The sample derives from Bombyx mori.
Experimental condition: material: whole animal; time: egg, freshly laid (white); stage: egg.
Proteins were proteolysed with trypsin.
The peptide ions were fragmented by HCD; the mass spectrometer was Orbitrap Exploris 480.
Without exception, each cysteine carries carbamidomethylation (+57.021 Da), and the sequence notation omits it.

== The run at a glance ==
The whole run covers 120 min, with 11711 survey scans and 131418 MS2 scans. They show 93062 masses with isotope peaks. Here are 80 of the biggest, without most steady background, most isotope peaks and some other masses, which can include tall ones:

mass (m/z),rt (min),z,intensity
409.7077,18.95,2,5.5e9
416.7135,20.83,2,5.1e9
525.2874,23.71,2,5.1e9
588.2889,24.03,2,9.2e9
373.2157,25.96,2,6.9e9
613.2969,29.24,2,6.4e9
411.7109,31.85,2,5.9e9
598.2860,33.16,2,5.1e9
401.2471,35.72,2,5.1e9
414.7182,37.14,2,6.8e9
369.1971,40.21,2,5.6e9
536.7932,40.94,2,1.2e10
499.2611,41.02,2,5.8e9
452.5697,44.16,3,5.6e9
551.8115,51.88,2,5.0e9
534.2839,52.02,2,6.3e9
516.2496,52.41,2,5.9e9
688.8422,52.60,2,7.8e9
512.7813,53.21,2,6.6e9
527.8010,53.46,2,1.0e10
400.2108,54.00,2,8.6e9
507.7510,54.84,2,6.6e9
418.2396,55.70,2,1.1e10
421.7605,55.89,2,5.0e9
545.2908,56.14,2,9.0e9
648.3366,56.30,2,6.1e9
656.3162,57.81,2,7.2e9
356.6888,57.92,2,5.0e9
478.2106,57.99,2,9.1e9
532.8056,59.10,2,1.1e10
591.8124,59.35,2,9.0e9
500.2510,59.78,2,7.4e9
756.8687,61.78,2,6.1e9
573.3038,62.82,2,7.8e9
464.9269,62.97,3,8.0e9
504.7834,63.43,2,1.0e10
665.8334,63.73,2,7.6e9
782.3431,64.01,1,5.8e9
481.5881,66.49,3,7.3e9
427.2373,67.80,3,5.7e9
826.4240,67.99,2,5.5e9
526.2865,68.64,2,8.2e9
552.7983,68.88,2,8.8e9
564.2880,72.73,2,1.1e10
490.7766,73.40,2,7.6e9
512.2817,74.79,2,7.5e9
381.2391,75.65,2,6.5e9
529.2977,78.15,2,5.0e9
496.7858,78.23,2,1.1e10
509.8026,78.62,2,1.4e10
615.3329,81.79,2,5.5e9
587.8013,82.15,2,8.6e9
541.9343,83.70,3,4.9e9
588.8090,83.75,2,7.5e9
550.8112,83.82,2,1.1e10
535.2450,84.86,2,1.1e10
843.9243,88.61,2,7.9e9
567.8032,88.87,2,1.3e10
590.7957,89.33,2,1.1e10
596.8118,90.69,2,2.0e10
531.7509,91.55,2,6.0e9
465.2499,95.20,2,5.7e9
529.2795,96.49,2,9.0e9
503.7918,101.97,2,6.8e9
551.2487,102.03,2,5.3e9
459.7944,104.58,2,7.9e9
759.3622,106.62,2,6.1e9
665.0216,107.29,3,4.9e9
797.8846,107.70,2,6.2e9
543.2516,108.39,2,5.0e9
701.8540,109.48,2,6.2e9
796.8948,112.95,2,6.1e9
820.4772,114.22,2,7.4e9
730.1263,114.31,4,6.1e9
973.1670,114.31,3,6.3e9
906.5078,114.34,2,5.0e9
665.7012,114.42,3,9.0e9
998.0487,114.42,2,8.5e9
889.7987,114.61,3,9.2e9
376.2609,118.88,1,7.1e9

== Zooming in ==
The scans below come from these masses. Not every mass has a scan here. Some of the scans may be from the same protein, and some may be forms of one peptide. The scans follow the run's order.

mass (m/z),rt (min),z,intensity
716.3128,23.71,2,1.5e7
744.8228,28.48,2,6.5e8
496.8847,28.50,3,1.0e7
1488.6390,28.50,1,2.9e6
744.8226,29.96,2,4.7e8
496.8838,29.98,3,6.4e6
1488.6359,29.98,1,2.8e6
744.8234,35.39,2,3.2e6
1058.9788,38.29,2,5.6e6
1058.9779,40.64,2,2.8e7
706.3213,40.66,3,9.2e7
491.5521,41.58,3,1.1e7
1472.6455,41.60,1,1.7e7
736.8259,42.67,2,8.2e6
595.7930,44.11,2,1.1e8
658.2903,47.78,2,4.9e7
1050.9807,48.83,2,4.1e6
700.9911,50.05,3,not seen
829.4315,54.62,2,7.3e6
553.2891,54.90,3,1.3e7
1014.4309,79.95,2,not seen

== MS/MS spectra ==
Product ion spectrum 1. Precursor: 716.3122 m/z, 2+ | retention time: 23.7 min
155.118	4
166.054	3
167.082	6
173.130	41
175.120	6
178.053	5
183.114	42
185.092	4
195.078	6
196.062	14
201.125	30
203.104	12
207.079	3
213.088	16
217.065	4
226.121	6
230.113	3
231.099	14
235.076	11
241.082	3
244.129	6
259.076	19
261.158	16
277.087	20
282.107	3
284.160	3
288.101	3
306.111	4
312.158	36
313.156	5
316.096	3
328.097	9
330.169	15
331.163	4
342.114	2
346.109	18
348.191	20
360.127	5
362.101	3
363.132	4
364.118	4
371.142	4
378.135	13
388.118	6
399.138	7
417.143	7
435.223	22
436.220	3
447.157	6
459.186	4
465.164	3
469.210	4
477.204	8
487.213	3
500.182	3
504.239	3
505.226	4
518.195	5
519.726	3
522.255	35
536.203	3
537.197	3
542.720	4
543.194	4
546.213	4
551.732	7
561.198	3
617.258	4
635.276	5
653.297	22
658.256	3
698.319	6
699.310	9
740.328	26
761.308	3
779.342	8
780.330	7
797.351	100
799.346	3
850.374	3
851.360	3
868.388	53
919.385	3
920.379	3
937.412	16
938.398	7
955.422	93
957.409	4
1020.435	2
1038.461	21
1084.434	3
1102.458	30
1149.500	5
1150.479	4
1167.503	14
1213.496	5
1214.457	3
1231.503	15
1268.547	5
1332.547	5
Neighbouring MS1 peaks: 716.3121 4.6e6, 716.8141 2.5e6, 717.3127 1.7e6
Interpretation: VTEM[+15.9949]SAGSMSSSNK (very strong)
Labelled peaks:
797.35 → y8
955.42 → y10
868.39 → y9
183.11 → b2-H2O
173.13 → a2
312.16 → b3-H2O
522.26 → y5
201.13 → b2
1102.46 → y11
740.33 → y7
435.22 → y4
653.30 → y6
1038.46 → y11-CH4SO
277.09 → internal-EM[+15.9949]
348.19 → y3
259.08 → internal-EM[+15.9949]-H2O
346.11 → internal-EM[+15.9949]S-H2O
937.41 → y10-H2O
213.09 → internal-TE-H2O
261.16 → y2
1231.50 → y12
330.17 → b3
1167.50 → y12-CH4SO
231.10 → internal-TE
378.14 → internal-TEM[+15.9949]
203.10 → internal-TE-CO
235.08 → internal-M[+15.9949]S
779.34 → y8-H2O
477.20 → b4
551.73 → y11++
780.33 → y8-NH3
938.40 → y10-NH3
244.13 → y2-NH3
1213.50 → y12-H2O
1268.55 → y13-CH4SO
1332.55 → y13
360.13 → internal-TEM[+15.9949]-H2O
635.28 → b6
217.07 → internal-M[+15.9949]S-H2O
469.21 → y10-H2O++
306.11 → internal-M[+15.9949]SA
505.23 → y5-NH3
331.16 → y3-NH3
364.12 → internal-EM[+15.9949]S
617.26 → b6-H2O
851.36 → y9-NH3
1084.43 → b11
207.08 → internal-M[+15.9949]S-CO
850.37 → y9-H2O
288.10 → internal-M[+15.9949]SA-H2O
1020.44 → b11-CH4SO

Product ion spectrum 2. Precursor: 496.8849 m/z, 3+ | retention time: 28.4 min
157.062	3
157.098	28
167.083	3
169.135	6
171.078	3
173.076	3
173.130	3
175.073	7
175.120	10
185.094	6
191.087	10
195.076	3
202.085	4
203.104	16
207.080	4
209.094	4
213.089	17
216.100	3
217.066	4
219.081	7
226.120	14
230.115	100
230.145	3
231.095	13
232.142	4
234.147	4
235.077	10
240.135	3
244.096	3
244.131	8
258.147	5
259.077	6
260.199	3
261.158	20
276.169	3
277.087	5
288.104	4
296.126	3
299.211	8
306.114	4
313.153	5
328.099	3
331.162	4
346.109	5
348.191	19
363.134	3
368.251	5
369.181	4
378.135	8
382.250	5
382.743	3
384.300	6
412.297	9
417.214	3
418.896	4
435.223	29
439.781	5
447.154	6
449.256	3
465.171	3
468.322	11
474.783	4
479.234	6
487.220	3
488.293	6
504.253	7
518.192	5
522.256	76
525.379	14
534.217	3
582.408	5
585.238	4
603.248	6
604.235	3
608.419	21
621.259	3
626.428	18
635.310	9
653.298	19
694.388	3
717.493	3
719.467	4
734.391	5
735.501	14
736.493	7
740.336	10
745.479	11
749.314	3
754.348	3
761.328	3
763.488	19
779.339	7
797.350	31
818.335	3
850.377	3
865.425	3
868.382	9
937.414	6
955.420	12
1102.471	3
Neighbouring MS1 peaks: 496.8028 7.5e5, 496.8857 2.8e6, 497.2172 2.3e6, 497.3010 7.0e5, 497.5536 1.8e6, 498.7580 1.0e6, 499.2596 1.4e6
Compared with scan 1, this peptide measures about 57.02 Da heavier. Shared peaks include that scan's y3, y4, y5, y6, y7, y8, y9 and y10. Moved by the same mass: that scan's b2 to 258.15 (b3 here).
Interpretation: GVTEM[+15.9949]SAGSMSSSNK (very strong)
Labelled peaks:
522.26 → y5
797.35 → y8
435.22 → y4
157.10 → b2
261.16 → y2
348.19 → y3
653.30 → y6
955.42 → y10
740.34 → y7
868.38 → y9
378.14 → internal-TEM[+15.9949]
244.13 → y2-NH3
779.34 → y8-H2O
937.41 → y10-H2O
603.25 → b6-H2O
258.15 → b3
288.10 → internal-M[+15.9949]SA-H2O
306.11 → internal-M[+15.9949]SA
369.18 → b4-H2O
331.16 → y3-NH3
850.38 → y9-H2O
621.26 → b6
465.17 → internal-TEM[+15.9949]S
240.14 → b3-H2O
363.13 → internal-M[+15.9949]SAG
818.34 → b9-H2O
749.31 → b8
216.10 → internal-SAG
417.21 → y4-H2O

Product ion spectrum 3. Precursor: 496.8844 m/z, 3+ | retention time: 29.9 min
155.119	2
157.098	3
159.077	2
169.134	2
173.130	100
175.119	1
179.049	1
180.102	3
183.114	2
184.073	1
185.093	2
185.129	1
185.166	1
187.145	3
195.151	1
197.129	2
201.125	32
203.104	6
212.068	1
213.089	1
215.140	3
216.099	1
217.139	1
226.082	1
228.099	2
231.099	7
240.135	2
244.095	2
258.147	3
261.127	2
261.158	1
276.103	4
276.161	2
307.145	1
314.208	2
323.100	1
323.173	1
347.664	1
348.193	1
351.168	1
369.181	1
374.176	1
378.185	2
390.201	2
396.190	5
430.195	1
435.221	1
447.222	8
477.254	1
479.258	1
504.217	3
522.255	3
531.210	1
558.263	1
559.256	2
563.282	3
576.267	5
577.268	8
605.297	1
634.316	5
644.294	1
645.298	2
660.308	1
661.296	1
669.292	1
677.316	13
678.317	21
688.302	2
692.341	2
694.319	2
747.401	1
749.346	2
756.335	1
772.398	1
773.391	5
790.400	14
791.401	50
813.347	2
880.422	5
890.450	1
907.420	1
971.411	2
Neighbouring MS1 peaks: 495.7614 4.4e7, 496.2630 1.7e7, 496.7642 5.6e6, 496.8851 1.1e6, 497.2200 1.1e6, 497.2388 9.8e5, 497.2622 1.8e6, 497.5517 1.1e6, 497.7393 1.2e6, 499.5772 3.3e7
Same precursor as scan 2, but 2 min later. A modification may sit on another residue here, which would move the fragments between the two sites. Recurring here: scan 2's b2, b3, y2, y3, y4 and y5.
Interpretation: GVTEMSAGSM[+15.9949]SSSNK (strong)
Labelled peaks:
522.26 → y5
157.10 → b2
258.15 → b3
813.35 → y8
971.41 → y10
240.14 → b3-H2O
749.35 → y8-CH4SO
435.22 → y4
369.18 → b4-H2O
907.42 → y10-CH4SO
669.29 → y6
261.16 → y2
605.30 → y6-CH4SO
348.19 → y3

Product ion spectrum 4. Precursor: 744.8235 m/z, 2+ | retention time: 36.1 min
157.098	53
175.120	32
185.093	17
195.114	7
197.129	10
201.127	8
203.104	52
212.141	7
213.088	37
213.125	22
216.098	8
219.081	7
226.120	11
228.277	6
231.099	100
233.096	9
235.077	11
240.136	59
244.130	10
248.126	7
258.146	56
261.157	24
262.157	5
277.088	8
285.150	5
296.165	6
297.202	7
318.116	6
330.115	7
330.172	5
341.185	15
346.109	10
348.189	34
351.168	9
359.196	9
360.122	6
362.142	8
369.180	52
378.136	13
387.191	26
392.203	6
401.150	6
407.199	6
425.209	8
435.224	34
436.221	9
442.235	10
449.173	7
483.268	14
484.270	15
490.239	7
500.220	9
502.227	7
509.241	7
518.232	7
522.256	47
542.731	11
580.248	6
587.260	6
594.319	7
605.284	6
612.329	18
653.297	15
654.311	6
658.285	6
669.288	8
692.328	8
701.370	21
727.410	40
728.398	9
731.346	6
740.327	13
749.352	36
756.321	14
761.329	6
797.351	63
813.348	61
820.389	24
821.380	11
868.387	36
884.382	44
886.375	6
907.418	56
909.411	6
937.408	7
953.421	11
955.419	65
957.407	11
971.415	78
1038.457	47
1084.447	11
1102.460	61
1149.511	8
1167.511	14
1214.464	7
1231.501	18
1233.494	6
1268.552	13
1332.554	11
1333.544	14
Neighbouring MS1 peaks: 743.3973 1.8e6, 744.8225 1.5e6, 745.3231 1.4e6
The same neutral mass as scan 2, in a different charge state, but 8 min later. A modification may sit on another residue here, which would move the fragments between the two sites. The peaks in common include scan 2's b2, b3, y2, y3, y4 and y5.
Interpretation: GVTEMSAGSM[+15.9949]SSSNK (strong)
Labelled peaks:
971.42 → y10
1102.46 → y11
813.35 → y8
240.14 → b3-H2O
907.42 → y10-CH4SO
258.15 → b3
157.10 → b2
369.18 → b4-H2O
522.26 → y5
1038.46 → y11-CH4SO
884.38 → y9
749.35 → y8-CH4SO
348.19 → y3
435.22 → y4
387.19 → b4
820.39 → y9-CH4SO
261.16 → y2
1231.50 → y12
756.32 → y7
1268.55 → y13-CH4SO
542.73 → y11-H2O++
1332.55 → y13
1084.45 → y11-H2O
244.13 → y2-NH3
500.22 → b5-H2O
359.20 → a4
669.29 → y6
362.14 → internal-TEM
692.33 → y7-CH4SO
216.10 → internal-SAG
490.24 → a5
1214.46 → y12-NH3
518.23 → b5
449.17 → internal-TEMS
658.29 → b7-H2O
587.26 → b6-H2O

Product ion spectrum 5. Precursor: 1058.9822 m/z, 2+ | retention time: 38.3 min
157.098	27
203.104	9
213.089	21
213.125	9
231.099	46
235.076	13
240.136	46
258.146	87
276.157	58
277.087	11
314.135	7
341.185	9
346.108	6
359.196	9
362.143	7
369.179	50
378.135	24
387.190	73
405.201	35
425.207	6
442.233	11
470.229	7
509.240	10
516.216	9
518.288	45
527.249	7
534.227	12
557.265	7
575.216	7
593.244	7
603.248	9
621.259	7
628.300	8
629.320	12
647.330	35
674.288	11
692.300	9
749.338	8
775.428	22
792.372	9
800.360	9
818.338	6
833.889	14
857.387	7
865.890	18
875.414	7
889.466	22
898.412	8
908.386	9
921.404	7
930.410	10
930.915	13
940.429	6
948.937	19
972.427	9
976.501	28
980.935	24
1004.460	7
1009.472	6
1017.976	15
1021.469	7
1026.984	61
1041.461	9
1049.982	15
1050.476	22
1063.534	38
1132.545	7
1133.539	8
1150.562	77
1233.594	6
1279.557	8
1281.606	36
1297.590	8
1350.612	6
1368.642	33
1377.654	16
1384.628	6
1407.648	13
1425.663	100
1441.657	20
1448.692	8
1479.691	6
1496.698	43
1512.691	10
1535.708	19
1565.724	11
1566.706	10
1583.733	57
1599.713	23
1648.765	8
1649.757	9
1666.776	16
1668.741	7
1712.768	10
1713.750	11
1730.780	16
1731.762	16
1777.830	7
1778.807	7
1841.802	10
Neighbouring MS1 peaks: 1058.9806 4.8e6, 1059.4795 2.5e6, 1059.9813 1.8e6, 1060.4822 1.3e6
Relative to scan 2, this peptide measures about 628.32 Da heavier. Shared peaks include that scan's b2, b3 and b6. Shifted by that mass: scan 2's y2 to 889.47 (y7 here), y3 to 976.50 (y8 here), y4 to 1063.53 (y9 here), y5 to 1150.56 (y10 here), y6 to 1281.61 (y11 here).
Interpretation: GVTEM[+15.9949]SAGSMSSSNKELEEK (very strong)
Labelled peaks:
1425.66 → y13
258.15 → b3
1150.56 → y10
387.19 → b4
1026.98 → precursor-CH4SO++
276.16 → y2
1583.73 → y15
369.18 → b4-H2O
231.10 → internal-TE
240.14 → b3-H2O
518.29 → y4
1496.70 → y14
1063.53 → y9
1281.61 → y11
647.33 → y5
405.20 → y3
1368.64 → y12
976.50 → y8
157.10 → b2
980.94 → y18++
378.14 → internal-TEM[+15.9949]
1050.48 → precursor-NH3++
889.47 → y7
775.43 → y6
213.09 → internal-TE-H2O
948.94 → y18-CH4SO++
865.89 → y16++
1666.78 → y16-CH4SO
1730.78 → y16
1049.98 → precursor-H2O++
833.89 → y16-CH4SO++
930.92 → y17++ iso1
235.08 → internal-M[+15.9949]S
1407.65 → y13-H2O
534.23 → b5
629.32 → y5-H2O
1713.75 → y16-NH3
277.09 → internal-EM[+15.9949]
674.29 → b7-H2O
1565.72 → y15-H2O
1566.71 → y15-NH3
1712.77 → b17
930.41 → y17++
1841.80 → b18
1649.76 → b17-CH4SO iso1
792.37 → y15++
972.43 → y18-NH3++
359.20 → a4
603.25 → b6-H2O
203.10 → internal-TE-CO
516.22 → b5-H2O
692.30 → b7
1648.77 → b17-CH4SO
898.41 → y17-CH4SO++
1133.54 → y10-NH3
628.30 → b7-CH4SO
921.40 → b18++
470.23 → b5-CH4SO
1021.47 → y19-H2O++
621.26 → b6
818.34 → b9-H2O

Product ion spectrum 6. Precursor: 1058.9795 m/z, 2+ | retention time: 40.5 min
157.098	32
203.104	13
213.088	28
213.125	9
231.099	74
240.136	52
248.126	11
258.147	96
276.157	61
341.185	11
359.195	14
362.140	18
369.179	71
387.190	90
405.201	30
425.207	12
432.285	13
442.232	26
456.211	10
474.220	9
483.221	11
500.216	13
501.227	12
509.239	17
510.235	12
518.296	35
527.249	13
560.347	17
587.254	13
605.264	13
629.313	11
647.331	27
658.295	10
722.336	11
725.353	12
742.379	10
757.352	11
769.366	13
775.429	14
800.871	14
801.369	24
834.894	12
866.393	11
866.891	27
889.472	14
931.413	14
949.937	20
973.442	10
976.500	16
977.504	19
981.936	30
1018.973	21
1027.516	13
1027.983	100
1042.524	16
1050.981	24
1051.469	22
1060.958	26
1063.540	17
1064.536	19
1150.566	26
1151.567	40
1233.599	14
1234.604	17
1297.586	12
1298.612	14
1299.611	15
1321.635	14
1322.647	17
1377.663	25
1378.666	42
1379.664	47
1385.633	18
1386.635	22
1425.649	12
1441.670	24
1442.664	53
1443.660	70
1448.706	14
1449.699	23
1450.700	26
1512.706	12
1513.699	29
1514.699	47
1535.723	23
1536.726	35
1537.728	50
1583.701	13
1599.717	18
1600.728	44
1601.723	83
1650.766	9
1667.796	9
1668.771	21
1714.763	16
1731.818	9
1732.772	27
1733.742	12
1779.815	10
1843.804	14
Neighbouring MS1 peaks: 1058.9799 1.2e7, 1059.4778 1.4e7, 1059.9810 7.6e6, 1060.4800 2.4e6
The same precursor as scan 5, but 2 min later. A modification may sit on another residue here, which would move the fragments between the two sites. Recurring here: scan 5's y2, y3, y5, y6, y7, y8, y9 and y10.
Interpretation: GVTEMSAGSM[+15.9949]SSSNKELEEK (very strong)
Labelled peaks:
258.15 → b3
387.19 → b4
369.18 → b4-H2O
276.16 → y2
240.14 → b3-H2O
1537.73 → y15-CH4SO iso2
1536.73 → y15-CH4SO iso1
157.10 → b2
405.20 → y3
647.33 → y5
1150.57 → y10
1450.70 → y14-CH4SO iso2
1377.66 → y13-CH4SO
1441.67 → y13
1449.70 → y14-CH4SO iso1
1535.72 → y15-CH4SO
1064.54 → y9 iso1
977.50 → y8 iso1
362.14 → internal-TEM
1599.72 → y15
1063.54 → y9
1234.60 → y11-CH4SO iso1
976.50 → y8
889.47 → y7
775.43 → y6
1233.60 → y11-CH4SO
1448.71 → y14-CH4SO
359.20 → a4
500.22 → b5-H2O
605.26 → b6
587.25 → b6-H2O
1512.71 → y14
629.31 → y5-H2O
658.30 → b7-H2O

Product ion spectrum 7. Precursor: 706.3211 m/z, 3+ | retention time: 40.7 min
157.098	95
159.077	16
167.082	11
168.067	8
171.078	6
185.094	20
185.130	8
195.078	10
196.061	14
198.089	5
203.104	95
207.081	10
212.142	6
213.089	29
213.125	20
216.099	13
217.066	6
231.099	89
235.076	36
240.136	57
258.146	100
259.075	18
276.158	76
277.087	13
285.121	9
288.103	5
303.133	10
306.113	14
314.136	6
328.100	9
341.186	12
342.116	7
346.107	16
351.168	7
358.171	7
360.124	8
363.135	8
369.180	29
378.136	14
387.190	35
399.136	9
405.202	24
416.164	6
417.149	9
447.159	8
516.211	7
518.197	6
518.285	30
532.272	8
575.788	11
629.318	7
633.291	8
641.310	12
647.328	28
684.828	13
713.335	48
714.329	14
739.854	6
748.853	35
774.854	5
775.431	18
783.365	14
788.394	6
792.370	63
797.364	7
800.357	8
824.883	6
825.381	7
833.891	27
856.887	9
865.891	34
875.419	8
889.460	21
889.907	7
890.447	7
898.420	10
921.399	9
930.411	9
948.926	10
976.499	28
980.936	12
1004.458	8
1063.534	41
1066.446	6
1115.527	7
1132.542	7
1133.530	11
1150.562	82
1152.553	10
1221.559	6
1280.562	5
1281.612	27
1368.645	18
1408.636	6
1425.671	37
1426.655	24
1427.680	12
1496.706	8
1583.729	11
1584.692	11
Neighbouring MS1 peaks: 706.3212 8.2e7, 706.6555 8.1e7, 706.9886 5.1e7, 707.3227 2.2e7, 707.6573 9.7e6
The same neutral mass as scan 6, at another charge and at about the same time. A modification may sit on another residue here, which would move the fragments between the two sites. Recurring here: that scan's y2, y3, y5, y6, y7, y8, y9 and y10.
Interpretation: GVTEM[+15.9949]SAGSMSSSNKELEEK (very strong)
Labelled peaks:
258.15 → b3
157.10 → b2
203.10 → y3++
231.10 → internal-TE
1150.56 → y10
276.16 → y2
792.37 → y15++
240.14 → b3-H2O
713.34 → y13++
1063.53 → y9
1425.67 → y13
235.08 → internal-M[+15.9949]S
387.19 → b4
748.85 → y14++
865.89 → y16++
518.29 → y4
369.18 → b4-H2O
213.09 → internal-TE-H2O
976.50 → y8
647.33 → y5
1281.61 → y11
833.89 → y16-CH4SO++
405.20 → y3
889.46 → y7
259.08 → internal-EM[+15.9949]-H2O
775.43 → y6
1368.65 → y12
159.08 → internal-SA
378.14 → internal-TEM[+15.9949]
306.11 → internal-M[+15.9949]SA
783.37 → y15-H2O++
277.09 → internal-EM[+15.9949]
684.83 → y12++
216.10 → internal-SAG
980.94 → y18++
641.31 → y11++
575.79 → y10++
1583.73 → y15
1133.53 → y10-NH3
303.13 → internal-SAGS
207.08 → internal-M[+15.9949]S-CO
856.89 → b17++
921.40 → b18++
930.41 → y17++
1496.71 → y14
360.12 → internal-TEM[+15.9949]-H2O
532.27 → y9++
363.14 → internal-M[+15.9949]SAG
1132.54 → y10-H2O
516.21 → b5-H2O
629.32 → y5-H2O
217.07 → internal-M[+15.9949]S-H2O
1408.64 → y13-NH3
739.85 → y14-H2O++
288.10 → internal-M[+15.9949]SA-H2O
198.09 → internal-SAG-H2O

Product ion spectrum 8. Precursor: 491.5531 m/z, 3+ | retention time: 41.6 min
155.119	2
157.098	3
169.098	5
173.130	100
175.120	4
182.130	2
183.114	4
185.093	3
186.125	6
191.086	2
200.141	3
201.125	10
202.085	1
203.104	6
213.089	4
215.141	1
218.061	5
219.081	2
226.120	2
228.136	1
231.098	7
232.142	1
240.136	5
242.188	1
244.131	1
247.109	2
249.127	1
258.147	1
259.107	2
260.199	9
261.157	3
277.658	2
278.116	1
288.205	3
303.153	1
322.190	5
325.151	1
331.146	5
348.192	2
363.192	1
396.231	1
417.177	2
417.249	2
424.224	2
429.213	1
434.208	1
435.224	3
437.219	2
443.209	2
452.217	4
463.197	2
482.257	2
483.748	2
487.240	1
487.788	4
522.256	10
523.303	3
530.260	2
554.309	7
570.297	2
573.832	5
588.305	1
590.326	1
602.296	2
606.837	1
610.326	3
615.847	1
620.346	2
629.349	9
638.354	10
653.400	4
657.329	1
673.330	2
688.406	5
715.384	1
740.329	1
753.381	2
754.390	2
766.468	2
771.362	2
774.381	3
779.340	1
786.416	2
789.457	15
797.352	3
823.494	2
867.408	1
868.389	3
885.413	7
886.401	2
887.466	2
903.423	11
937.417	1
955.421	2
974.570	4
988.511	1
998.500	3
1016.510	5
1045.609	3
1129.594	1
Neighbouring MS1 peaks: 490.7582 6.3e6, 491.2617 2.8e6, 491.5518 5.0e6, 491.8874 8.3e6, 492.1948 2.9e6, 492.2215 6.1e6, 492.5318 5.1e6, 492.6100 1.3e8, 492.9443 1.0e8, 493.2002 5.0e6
Compared with scan 3, this peptide measures about 15.99 Da lighter. The peaks in common include that scan's b2, b3, y2, y3, y4 and y5. Moved by the same mass: scan 3's y8 to 797.35, y10 to 955.42.
Interpretation: GVTEMSAGSMSSSNK (strong)
Labelled peaks:
522.26 → y5
240.14 → b3-H2O
157.10 → b2
435.22 → y4
797.35 → y8
868.39 → y9
261.16 → y2
348.19 → y3
955.42 → y10
258.15 → b3
779.34 → y8-H2O
740.33 → y7
244.13 → y2-NH3
937.42 → y10-H2O

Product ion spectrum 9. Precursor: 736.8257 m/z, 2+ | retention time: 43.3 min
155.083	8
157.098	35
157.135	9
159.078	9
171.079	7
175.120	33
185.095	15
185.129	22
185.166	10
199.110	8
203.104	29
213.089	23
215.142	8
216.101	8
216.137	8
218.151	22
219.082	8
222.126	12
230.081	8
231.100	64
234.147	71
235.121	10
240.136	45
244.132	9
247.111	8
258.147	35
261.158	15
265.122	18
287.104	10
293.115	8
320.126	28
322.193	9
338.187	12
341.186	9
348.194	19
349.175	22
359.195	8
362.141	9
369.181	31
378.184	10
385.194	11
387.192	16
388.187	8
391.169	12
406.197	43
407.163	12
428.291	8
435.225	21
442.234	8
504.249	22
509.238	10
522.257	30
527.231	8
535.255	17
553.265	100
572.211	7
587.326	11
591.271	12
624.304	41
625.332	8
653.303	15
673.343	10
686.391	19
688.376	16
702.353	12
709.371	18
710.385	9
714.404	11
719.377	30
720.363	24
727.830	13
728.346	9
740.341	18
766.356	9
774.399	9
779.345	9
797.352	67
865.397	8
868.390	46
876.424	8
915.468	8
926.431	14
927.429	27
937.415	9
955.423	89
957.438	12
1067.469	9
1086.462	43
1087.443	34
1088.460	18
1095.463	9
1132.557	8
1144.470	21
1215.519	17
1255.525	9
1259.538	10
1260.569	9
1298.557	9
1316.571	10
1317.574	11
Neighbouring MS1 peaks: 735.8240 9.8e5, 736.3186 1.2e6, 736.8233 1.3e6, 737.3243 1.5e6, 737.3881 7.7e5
The same neutral mass as scan 8, in a different charge state, but 2 min later. The peaks in common include scan 8's y2, y3, y4, y5, y7, y8, y9 and y10.
Interpretation: GVTEMSAGSMSSSNK (very strong)
Labelled peaks:
955.42 → y10
797.35 → y8
868.39 → y9
240.14 → b3-H2O
1086.46 → y11
157.10 → b2
258.15 → b3
369.18 → b4-H2O
522.26 → y5
504.25 → y5-H2O
435.23 → y4
348.19 → y3
740.34 → y7
1215.52 → y12
387.19 → b4
261.16 → y2
653.30 → y6
727.83 → precursor-H2O++
1317.57 → y13 iso1
1316.57 → y13
362.14 → internal-TEM
244.13 → y2-NH3
937.42 → y10-H2O
779.35 → y8-H2O
1298.56 → y13-H2O
216.10 → internal-SAG
359.20 → a4

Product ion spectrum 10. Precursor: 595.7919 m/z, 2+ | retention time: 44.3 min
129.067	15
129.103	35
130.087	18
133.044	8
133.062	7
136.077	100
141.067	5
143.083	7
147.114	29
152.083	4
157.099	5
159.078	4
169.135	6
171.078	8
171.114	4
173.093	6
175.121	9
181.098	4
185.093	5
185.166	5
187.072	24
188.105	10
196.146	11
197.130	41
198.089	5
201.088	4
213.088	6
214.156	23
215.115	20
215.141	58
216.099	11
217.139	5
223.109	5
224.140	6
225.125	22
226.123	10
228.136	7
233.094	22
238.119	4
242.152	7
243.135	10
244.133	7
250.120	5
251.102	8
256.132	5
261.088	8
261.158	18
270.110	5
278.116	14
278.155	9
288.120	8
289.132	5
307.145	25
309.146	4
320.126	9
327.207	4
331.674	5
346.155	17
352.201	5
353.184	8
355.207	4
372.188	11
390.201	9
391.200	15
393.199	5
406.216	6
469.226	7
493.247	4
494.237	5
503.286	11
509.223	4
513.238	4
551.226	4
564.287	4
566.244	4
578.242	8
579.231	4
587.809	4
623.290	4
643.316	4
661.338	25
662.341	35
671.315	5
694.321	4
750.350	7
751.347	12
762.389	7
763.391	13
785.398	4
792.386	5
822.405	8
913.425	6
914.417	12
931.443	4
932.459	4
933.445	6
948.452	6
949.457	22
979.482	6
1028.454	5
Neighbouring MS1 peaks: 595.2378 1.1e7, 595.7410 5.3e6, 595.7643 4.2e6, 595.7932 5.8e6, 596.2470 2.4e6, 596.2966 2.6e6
Interpretation: ELGETPSAVCK (very strong)
Labelled peaks:
215.14 → a2
129.10 → y1-H2O
147.11 → y1
307.15 → y2
661.34 → y6
225.13 → b2-H2O
130.09 → y1-NH3
243.14 → b2
133.04 → imm C(cam)
762.39 → y7
406.22 → y3
948.45 → y9
564.29 → y5

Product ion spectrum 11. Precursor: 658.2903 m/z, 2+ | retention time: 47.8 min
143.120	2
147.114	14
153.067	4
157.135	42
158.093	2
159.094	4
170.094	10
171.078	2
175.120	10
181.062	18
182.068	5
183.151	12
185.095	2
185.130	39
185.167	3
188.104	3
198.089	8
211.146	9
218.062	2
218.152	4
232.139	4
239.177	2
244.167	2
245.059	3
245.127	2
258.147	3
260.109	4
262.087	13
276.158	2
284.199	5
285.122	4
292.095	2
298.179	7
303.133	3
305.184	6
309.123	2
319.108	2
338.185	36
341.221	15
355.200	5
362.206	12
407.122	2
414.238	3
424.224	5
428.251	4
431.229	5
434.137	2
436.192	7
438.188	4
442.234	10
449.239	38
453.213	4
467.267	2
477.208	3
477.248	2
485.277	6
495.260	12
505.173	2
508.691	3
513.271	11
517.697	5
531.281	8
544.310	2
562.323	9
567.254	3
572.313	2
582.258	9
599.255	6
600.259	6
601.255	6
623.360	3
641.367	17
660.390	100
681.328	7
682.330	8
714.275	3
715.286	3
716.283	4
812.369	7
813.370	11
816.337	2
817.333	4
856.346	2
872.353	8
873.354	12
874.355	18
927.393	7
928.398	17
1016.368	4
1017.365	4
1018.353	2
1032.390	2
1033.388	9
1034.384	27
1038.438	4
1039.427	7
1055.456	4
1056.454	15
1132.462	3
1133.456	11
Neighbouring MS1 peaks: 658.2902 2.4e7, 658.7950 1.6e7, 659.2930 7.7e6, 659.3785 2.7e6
Interpretation: ALVCGTDYCEK (strong)
Labelled peaks:
157.14 → a2
185.13 → b2
147.11 → y1
872.35 → y7
436.19 → y3
599.26 → y4
284.20 → b3
258.15 → y2-H2O
714.28 → y5
1032.39 → y8
276.16 → y2

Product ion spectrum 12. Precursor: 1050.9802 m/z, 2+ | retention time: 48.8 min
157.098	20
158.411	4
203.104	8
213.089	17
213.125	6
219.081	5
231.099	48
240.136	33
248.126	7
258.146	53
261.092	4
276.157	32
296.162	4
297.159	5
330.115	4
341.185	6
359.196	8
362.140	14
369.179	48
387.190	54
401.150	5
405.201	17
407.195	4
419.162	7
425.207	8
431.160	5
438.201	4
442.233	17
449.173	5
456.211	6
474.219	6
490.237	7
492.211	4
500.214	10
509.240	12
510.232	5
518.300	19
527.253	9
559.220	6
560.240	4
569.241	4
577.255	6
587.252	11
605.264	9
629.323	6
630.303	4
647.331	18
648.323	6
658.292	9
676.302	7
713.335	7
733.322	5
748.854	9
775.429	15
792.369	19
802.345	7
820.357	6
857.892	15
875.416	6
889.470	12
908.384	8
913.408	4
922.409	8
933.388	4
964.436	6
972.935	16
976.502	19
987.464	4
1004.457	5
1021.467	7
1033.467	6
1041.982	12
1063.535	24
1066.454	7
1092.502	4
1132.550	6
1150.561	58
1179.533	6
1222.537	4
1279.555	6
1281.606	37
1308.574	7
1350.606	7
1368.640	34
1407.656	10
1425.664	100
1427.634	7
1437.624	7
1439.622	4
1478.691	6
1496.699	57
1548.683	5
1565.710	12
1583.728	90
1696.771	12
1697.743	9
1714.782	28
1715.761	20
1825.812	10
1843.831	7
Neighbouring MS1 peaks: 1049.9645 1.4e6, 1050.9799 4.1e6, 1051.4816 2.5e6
Relative to scan 7, this peptide measures about 16.00 Da lighter. Shared peaks include that scan's y11, y12, y13, y13++, y14, y14++, y15 and y15++. Shifted by that mass, divided by the ion's charge: scan 7's b18++ to 913.41, y16++ to 857.89, y17++ to 922.41, y18++ to 972.94.
Interpretation: GVTEMSAGSMSSSNKELEEK (very strong)
Labelled peaks:
1425.66 → y13
1583.73 → y15
1150.56 → y10
1496.70 → y14
387.19 → b4
258.15 → b3
369.18 → b4-H2O
231.10 → internal-TE
1281.61 → y11
1368.64 → y12
240.14 → b3-H2O
276.16 → y2
1714.78 → y16
1063.54 → y9
157.10 → b2
976.50 → y8
792.37 → y15++
647.33 → y5
405.20 → y3
213.09 → internal-TE-H2O
972.94 → y18++
775.43 → y6
857.89 → y16++
362.14 → internal-TEM
1565.71 → y15-H2O
1696.77 → b17
889.47 → y7
1041.98 → precursor-H2O++
587.25 → b6-H2O
1407.66 → y13-H2O
1825.81 → b18
605.26 → b6
1697.74 → y16-NH3
658.29 → b7-H2O
748.85 → y14++
922.41 → y17++
359.20 → a4
203.10 → internal-TE-CO
802.35 → b9-H2O
676.30 → b7
713.34 → y13++
419.16 → internal-EMSA
1843.83 → y17
629.32 → y5-H2O
820.36 → b9
1478.69 → y14-H2O
1132.55 → y10-H2O
733.32 → b8
449.17 → internal-TEMS
219.08 → internal-MS
913.41 → b18++
933.39 → b10-H2O
261.09 → internal-EM
630.30 → y5-NH3

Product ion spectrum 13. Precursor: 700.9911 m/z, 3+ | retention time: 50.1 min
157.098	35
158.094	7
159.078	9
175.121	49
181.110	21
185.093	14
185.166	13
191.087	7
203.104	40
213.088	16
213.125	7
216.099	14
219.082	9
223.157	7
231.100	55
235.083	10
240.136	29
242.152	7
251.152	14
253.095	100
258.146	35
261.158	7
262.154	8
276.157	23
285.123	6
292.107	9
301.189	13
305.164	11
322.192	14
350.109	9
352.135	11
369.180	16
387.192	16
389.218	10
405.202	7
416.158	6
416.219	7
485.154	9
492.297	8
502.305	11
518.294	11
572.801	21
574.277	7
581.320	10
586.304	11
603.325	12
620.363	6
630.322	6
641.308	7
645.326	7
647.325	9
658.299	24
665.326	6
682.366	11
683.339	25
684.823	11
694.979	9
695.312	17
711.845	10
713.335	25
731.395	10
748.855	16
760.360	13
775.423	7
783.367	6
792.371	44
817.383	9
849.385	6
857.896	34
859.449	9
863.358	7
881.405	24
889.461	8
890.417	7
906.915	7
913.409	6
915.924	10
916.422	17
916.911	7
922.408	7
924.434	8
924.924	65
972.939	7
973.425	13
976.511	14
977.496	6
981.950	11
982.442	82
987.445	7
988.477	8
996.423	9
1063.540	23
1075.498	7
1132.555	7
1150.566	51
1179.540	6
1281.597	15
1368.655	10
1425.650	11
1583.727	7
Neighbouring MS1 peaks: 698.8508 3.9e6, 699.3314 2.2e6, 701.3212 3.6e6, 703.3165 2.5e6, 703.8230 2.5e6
The same neutral mass as scan 12, in a different charge state. Shared peaks include that scan's y13, y13++, y14++, y15, y15++, y16++, y17++ and y18++.
Interpretation: GVTEMSAGSMSSSNKELEEK (very strong)
Labelled peaks:
1150.57 → y10
792.37 → y15++
203.10 → y3++
258.15 → b3
157.10 → b2
857.90 → y16++
240.14 → b3-H2O
713.34 → y13++
658.30 → b7-H2O
276.16 → y2
1063.54 → y9
695.31 → precursor-NH3+++
748.86 → y14++
369.18 → b4-H2O
387.19 → b4
1281.60 → y11
216.10 → internal-SAG
976.51 → y8
684.82 → y12++
1425.65 → y13
518.29 → y4
1368.66 → y12
647.33 → y5
694.98 → precursor-H2O+++
889.46 → y7
641.31 → y11++
775.42 → y6
922.41 → y17++
972.94 → y18++
405.20 → y3
1583.73 → y15
1132.56 → y10-H2O
783.37 → y15-H2O++
849.39 → y16-NH3++
913.41 → b18++

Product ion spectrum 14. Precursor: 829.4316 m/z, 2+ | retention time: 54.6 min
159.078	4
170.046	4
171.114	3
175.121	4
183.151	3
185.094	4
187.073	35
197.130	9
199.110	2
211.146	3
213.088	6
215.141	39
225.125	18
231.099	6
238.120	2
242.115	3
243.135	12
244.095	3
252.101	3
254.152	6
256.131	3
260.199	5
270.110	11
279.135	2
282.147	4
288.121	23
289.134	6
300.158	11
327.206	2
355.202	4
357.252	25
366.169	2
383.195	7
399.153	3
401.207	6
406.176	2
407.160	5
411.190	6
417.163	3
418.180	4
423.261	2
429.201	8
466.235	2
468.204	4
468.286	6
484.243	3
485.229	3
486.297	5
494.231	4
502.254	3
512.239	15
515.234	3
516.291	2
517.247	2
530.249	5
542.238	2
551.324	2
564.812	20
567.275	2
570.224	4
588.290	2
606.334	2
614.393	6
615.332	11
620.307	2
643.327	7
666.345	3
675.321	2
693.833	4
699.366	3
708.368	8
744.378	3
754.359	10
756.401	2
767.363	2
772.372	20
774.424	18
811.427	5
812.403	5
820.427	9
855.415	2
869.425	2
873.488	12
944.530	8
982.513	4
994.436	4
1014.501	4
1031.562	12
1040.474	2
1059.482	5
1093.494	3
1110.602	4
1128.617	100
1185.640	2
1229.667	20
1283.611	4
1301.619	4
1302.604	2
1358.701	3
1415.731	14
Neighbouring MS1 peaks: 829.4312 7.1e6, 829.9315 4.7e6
Relative to scan 10, this peptide measures about 467.28 Da heavier. Recurring here: that scan's b2. Moved by the same mass: that scan's y1 to 614.39 (y5 here), y2 to 774.42 (y6 here), y3 to 873.49 (y7 here), y5 to 1031.56 (y9 here), y6 to 1128.62 (y10 here).
Interpretation: ELGETPSAVCKEPLK (very strong)
Labelled peaks:
1128.62 → y10
215.14 → a2
187.07 → internal-GE
357.25 → y3
288.12 → internal-GET
564.81 → y10++
1229.67 → y11
225.13 → b2-H2O
774.42 → y6
512.24 → b5-H2O
1415.73 → y13
1031.56 → y9
243.14 → b2
873.49 → y7
270.11 → internal-GET-H2O
300.16 → b3
615.33 → y11++
820.43 → precursor-H2O++
429.20 → b4
944.53 → y8
708.37 → y13++
643.33 → internal-PSAVCK
289.13 → internal-CK
411.19 → b4-H2O
614.39 → y5
231.10 → internal-ET
401.21 → a4
468.29 → y4-H2O
213.09 → internal-ET-H2O
486.30 → y4
260.20 → y2
530.25 → b5
185.09 → internal-PS
1301.62 → b12
355.20 → internal-KEP
159.08 → internal-SA
1283.61 → b12-H2O
1110.60 → y10-H2O
282.15 → b3-H2O
418.18 → internal-CKE
699.37 → y13-H2O++
211.15 → internal-PL
256.13 → internal-PSA
183.15 → internal-PL-CO
171.11 → internal-LG
515.23 → internal-CKEP
1358.70 → y12
502.25 → a5
606.33 → y11-H2O++
767.36 → b8-H2O
238.12 → internal-PSA-H2O
199.11 → internal-TP
517.25 → internal-VCKE

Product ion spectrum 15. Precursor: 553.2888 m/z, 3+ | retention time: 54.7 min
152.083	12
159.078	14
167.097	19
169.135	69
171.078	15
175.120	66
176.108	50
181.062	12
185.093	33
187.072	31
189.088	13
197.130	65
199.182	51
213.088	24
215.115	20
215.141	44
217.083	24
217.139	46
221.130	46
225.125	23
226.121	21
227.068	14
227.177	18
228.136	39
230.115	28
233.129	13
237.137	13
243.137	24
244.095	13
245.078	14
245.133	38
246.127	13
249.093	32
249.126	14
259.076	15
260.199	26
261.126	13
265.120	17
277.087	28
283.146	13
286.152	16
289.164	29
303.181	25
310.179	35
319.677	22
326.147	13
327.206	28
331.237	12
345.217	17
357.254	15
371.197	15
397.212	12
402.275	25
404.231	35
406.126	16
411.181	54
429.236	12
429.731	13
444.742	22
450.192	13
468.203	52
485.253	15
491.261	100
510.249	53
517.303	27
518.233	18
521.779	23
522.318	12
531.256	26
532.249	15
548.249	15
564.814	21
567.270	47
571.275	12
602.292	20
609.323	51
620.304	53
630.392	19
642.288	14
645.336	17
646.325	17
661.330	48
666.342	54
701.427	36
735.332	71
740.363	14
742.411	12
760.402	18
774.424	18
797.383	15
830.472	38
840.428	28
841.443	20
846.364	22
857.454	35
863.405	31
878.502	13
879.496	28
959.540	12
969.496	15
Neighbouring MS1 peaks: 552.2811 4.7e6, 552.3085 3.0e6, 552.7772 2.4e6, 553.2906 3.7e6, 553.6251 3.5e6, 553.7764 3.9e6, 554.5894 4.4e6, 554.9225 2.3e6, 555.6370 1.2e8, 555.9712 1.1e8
Same neutral mass as scan 14, at another charge and at about the same time. Recurring here: that scan's b2, y2, y3, y6 and y10++.
Interpretation: ELGETPSAVCKEPLK (strong)
Labelled peaks:
215.14 → a2
260.20 → y2
243.14 → b2
225.13 → b2-H2O
564.81 → y10++
774.42 → y6
357.25 → y3
Likely co-fragmented peptide: M[+15.9949]EEALDAAIK/2 at m/z 553.78, with b2 277.09, y3 331.24, y4 402.28, y5 517.30, y6 630.39, y7 701.43, y8 830.47

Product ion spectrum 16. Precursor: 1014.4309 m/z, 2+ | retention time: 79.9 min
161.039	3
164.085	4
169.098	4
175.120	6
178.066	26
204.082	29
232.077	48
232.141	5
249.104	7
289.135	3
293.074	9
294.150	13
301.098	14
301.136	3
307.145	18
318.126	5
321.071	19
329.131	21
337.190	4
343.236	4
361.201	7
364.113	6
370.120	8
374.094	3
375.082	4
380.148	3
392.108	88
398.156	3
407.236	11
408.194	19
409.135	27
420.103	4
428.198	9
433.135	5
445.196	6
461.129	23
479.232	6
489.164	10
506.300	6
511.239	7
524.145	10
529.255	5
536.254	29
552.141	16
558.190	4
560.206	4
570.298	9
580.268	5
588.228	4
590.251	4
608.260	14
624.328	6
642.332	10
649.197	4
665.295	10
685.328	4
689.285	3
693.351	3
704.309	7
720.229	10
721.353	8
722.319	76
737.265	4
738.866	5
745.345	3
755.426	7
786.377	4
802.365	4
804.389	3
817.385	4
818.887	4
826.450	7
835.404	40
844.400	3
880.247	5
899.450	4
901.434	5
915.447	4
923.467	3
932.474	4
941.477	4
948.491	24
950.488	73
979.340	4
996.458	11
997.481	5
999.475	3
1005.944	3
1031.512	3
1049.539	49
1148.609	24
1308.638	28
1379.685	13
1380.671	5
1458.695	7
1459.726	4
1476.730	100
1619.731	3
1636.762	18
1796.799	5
Interpretation: CACCPACVTLLGEGATCK (very strong)
Labelled peaks:
1476.73 → y14
392.11 → b3
722.32 → y7
1049.54 → y10
232.08 → b2
835.40 → y8
204.08 → a2
536.25 → y5
1308.64 → y12
948.49 → y9
1148.61 → y11
329.13 → internal-CPA
408.19 → y3
321.07 → internal-CC
1636.76 → y15
307.15 → y2
552.14 → b4
1379.69 → y13
665.30 → y6
720.23 → b6
489.16 → internal-ACCP
524.15 → a4
642.33 → internal-PACVTL
428.20 → internal-PACV
293.07 → internal-CC-CO
704.31 → y7-H2O
364.11 → a3
479.23 → y4
1796.80 → y16
738.87 → y14++
818.89 → y15++
979.34 → b8
649.20 → b5
169.10 → internal-PA
817.39 → y8-H2O
1619.73 → y15-NH3
374.09 → b3-H2O
289.14 → y2-H2O

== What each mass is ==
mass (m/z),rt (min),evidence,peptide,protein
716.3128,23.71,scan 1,VTEM[+15.9949]SAGSMSSSNK,LP4
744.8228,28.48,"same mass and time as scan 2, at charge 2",GVTEM[+15.9949]SAGSMSSSNK,LP4
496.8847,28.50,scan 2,GVTEM[+15.9949]SAGSMSSSNK,LP4
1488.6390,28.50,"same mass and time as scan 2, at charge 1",GVTEM[+15.9949]SAGSMSSSNK,LP4
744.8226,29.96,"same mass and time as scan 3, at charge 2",GVTEMSAGSM[+15.9949]SSSNK,LP4
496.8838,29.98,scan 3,GVTEMSAGSM[+15.9949]SSSNK,LP4
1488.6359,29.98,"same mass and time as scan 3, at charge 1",GVTEMSAGSM[+15.9949]SSSNK,LP4
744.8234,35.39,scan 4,GVTEMSAGSM[+15.9949]SSSNK,LP4
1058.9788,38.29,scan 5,GVTEM[+15.9949]SAGSMSSSNKELEEK,LP4
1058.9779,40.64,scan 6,GVTEMSAGSM[+15.9949]SSSNKELEEK,LP4
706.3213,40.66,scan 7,GVTEM[+15.9949]SAGSMSSSNKELEEK,LP4
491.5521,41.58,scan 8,GVTEMSAGSMSSSNK,LP4
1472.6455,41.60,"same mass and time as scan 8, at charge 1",GVTEMSAGSMSSSNK,LP4
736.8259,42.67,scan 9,GVTEMSAGSMSSSNK,LP4
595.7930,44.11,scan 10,ELGETPSAVCK,CP8 (Q6TUD0)
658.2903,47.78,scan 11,ALVCGTDYCEK,CP8 (Q6TUD0)
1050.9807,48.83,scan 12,GVTEMSAGSMSSSNKELEEK,LP4
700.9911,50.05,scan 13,GVTEMSAGSMSSSNKELEEK,LP4
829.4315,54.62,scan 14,ELGETPSAVCKEPLK,CP8 (Q6TUD0)
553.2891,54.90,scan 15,ELGETPSAVCKEPLK,CP8 (Q6TUD0)
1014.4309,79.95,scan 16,CACCPACVTLLGEGATCK,CP8 (Q6TUD0)

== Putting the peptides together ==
- Scans 1, 2, 3, 4, 5, 6, 7, 8, 9, 12 and 13: 3 peptides of Low molecular mass lipoprotein 4 (LP4, Q00801). These scans cover residues 17-36 of its 263 residues.
- Scans 10, 11, 14, 15 and 16: 4 peptides of CP8 (692636, Q6TUD0). These scans cover residues 9-19, 43-60 and 65-79 of its 89 residues.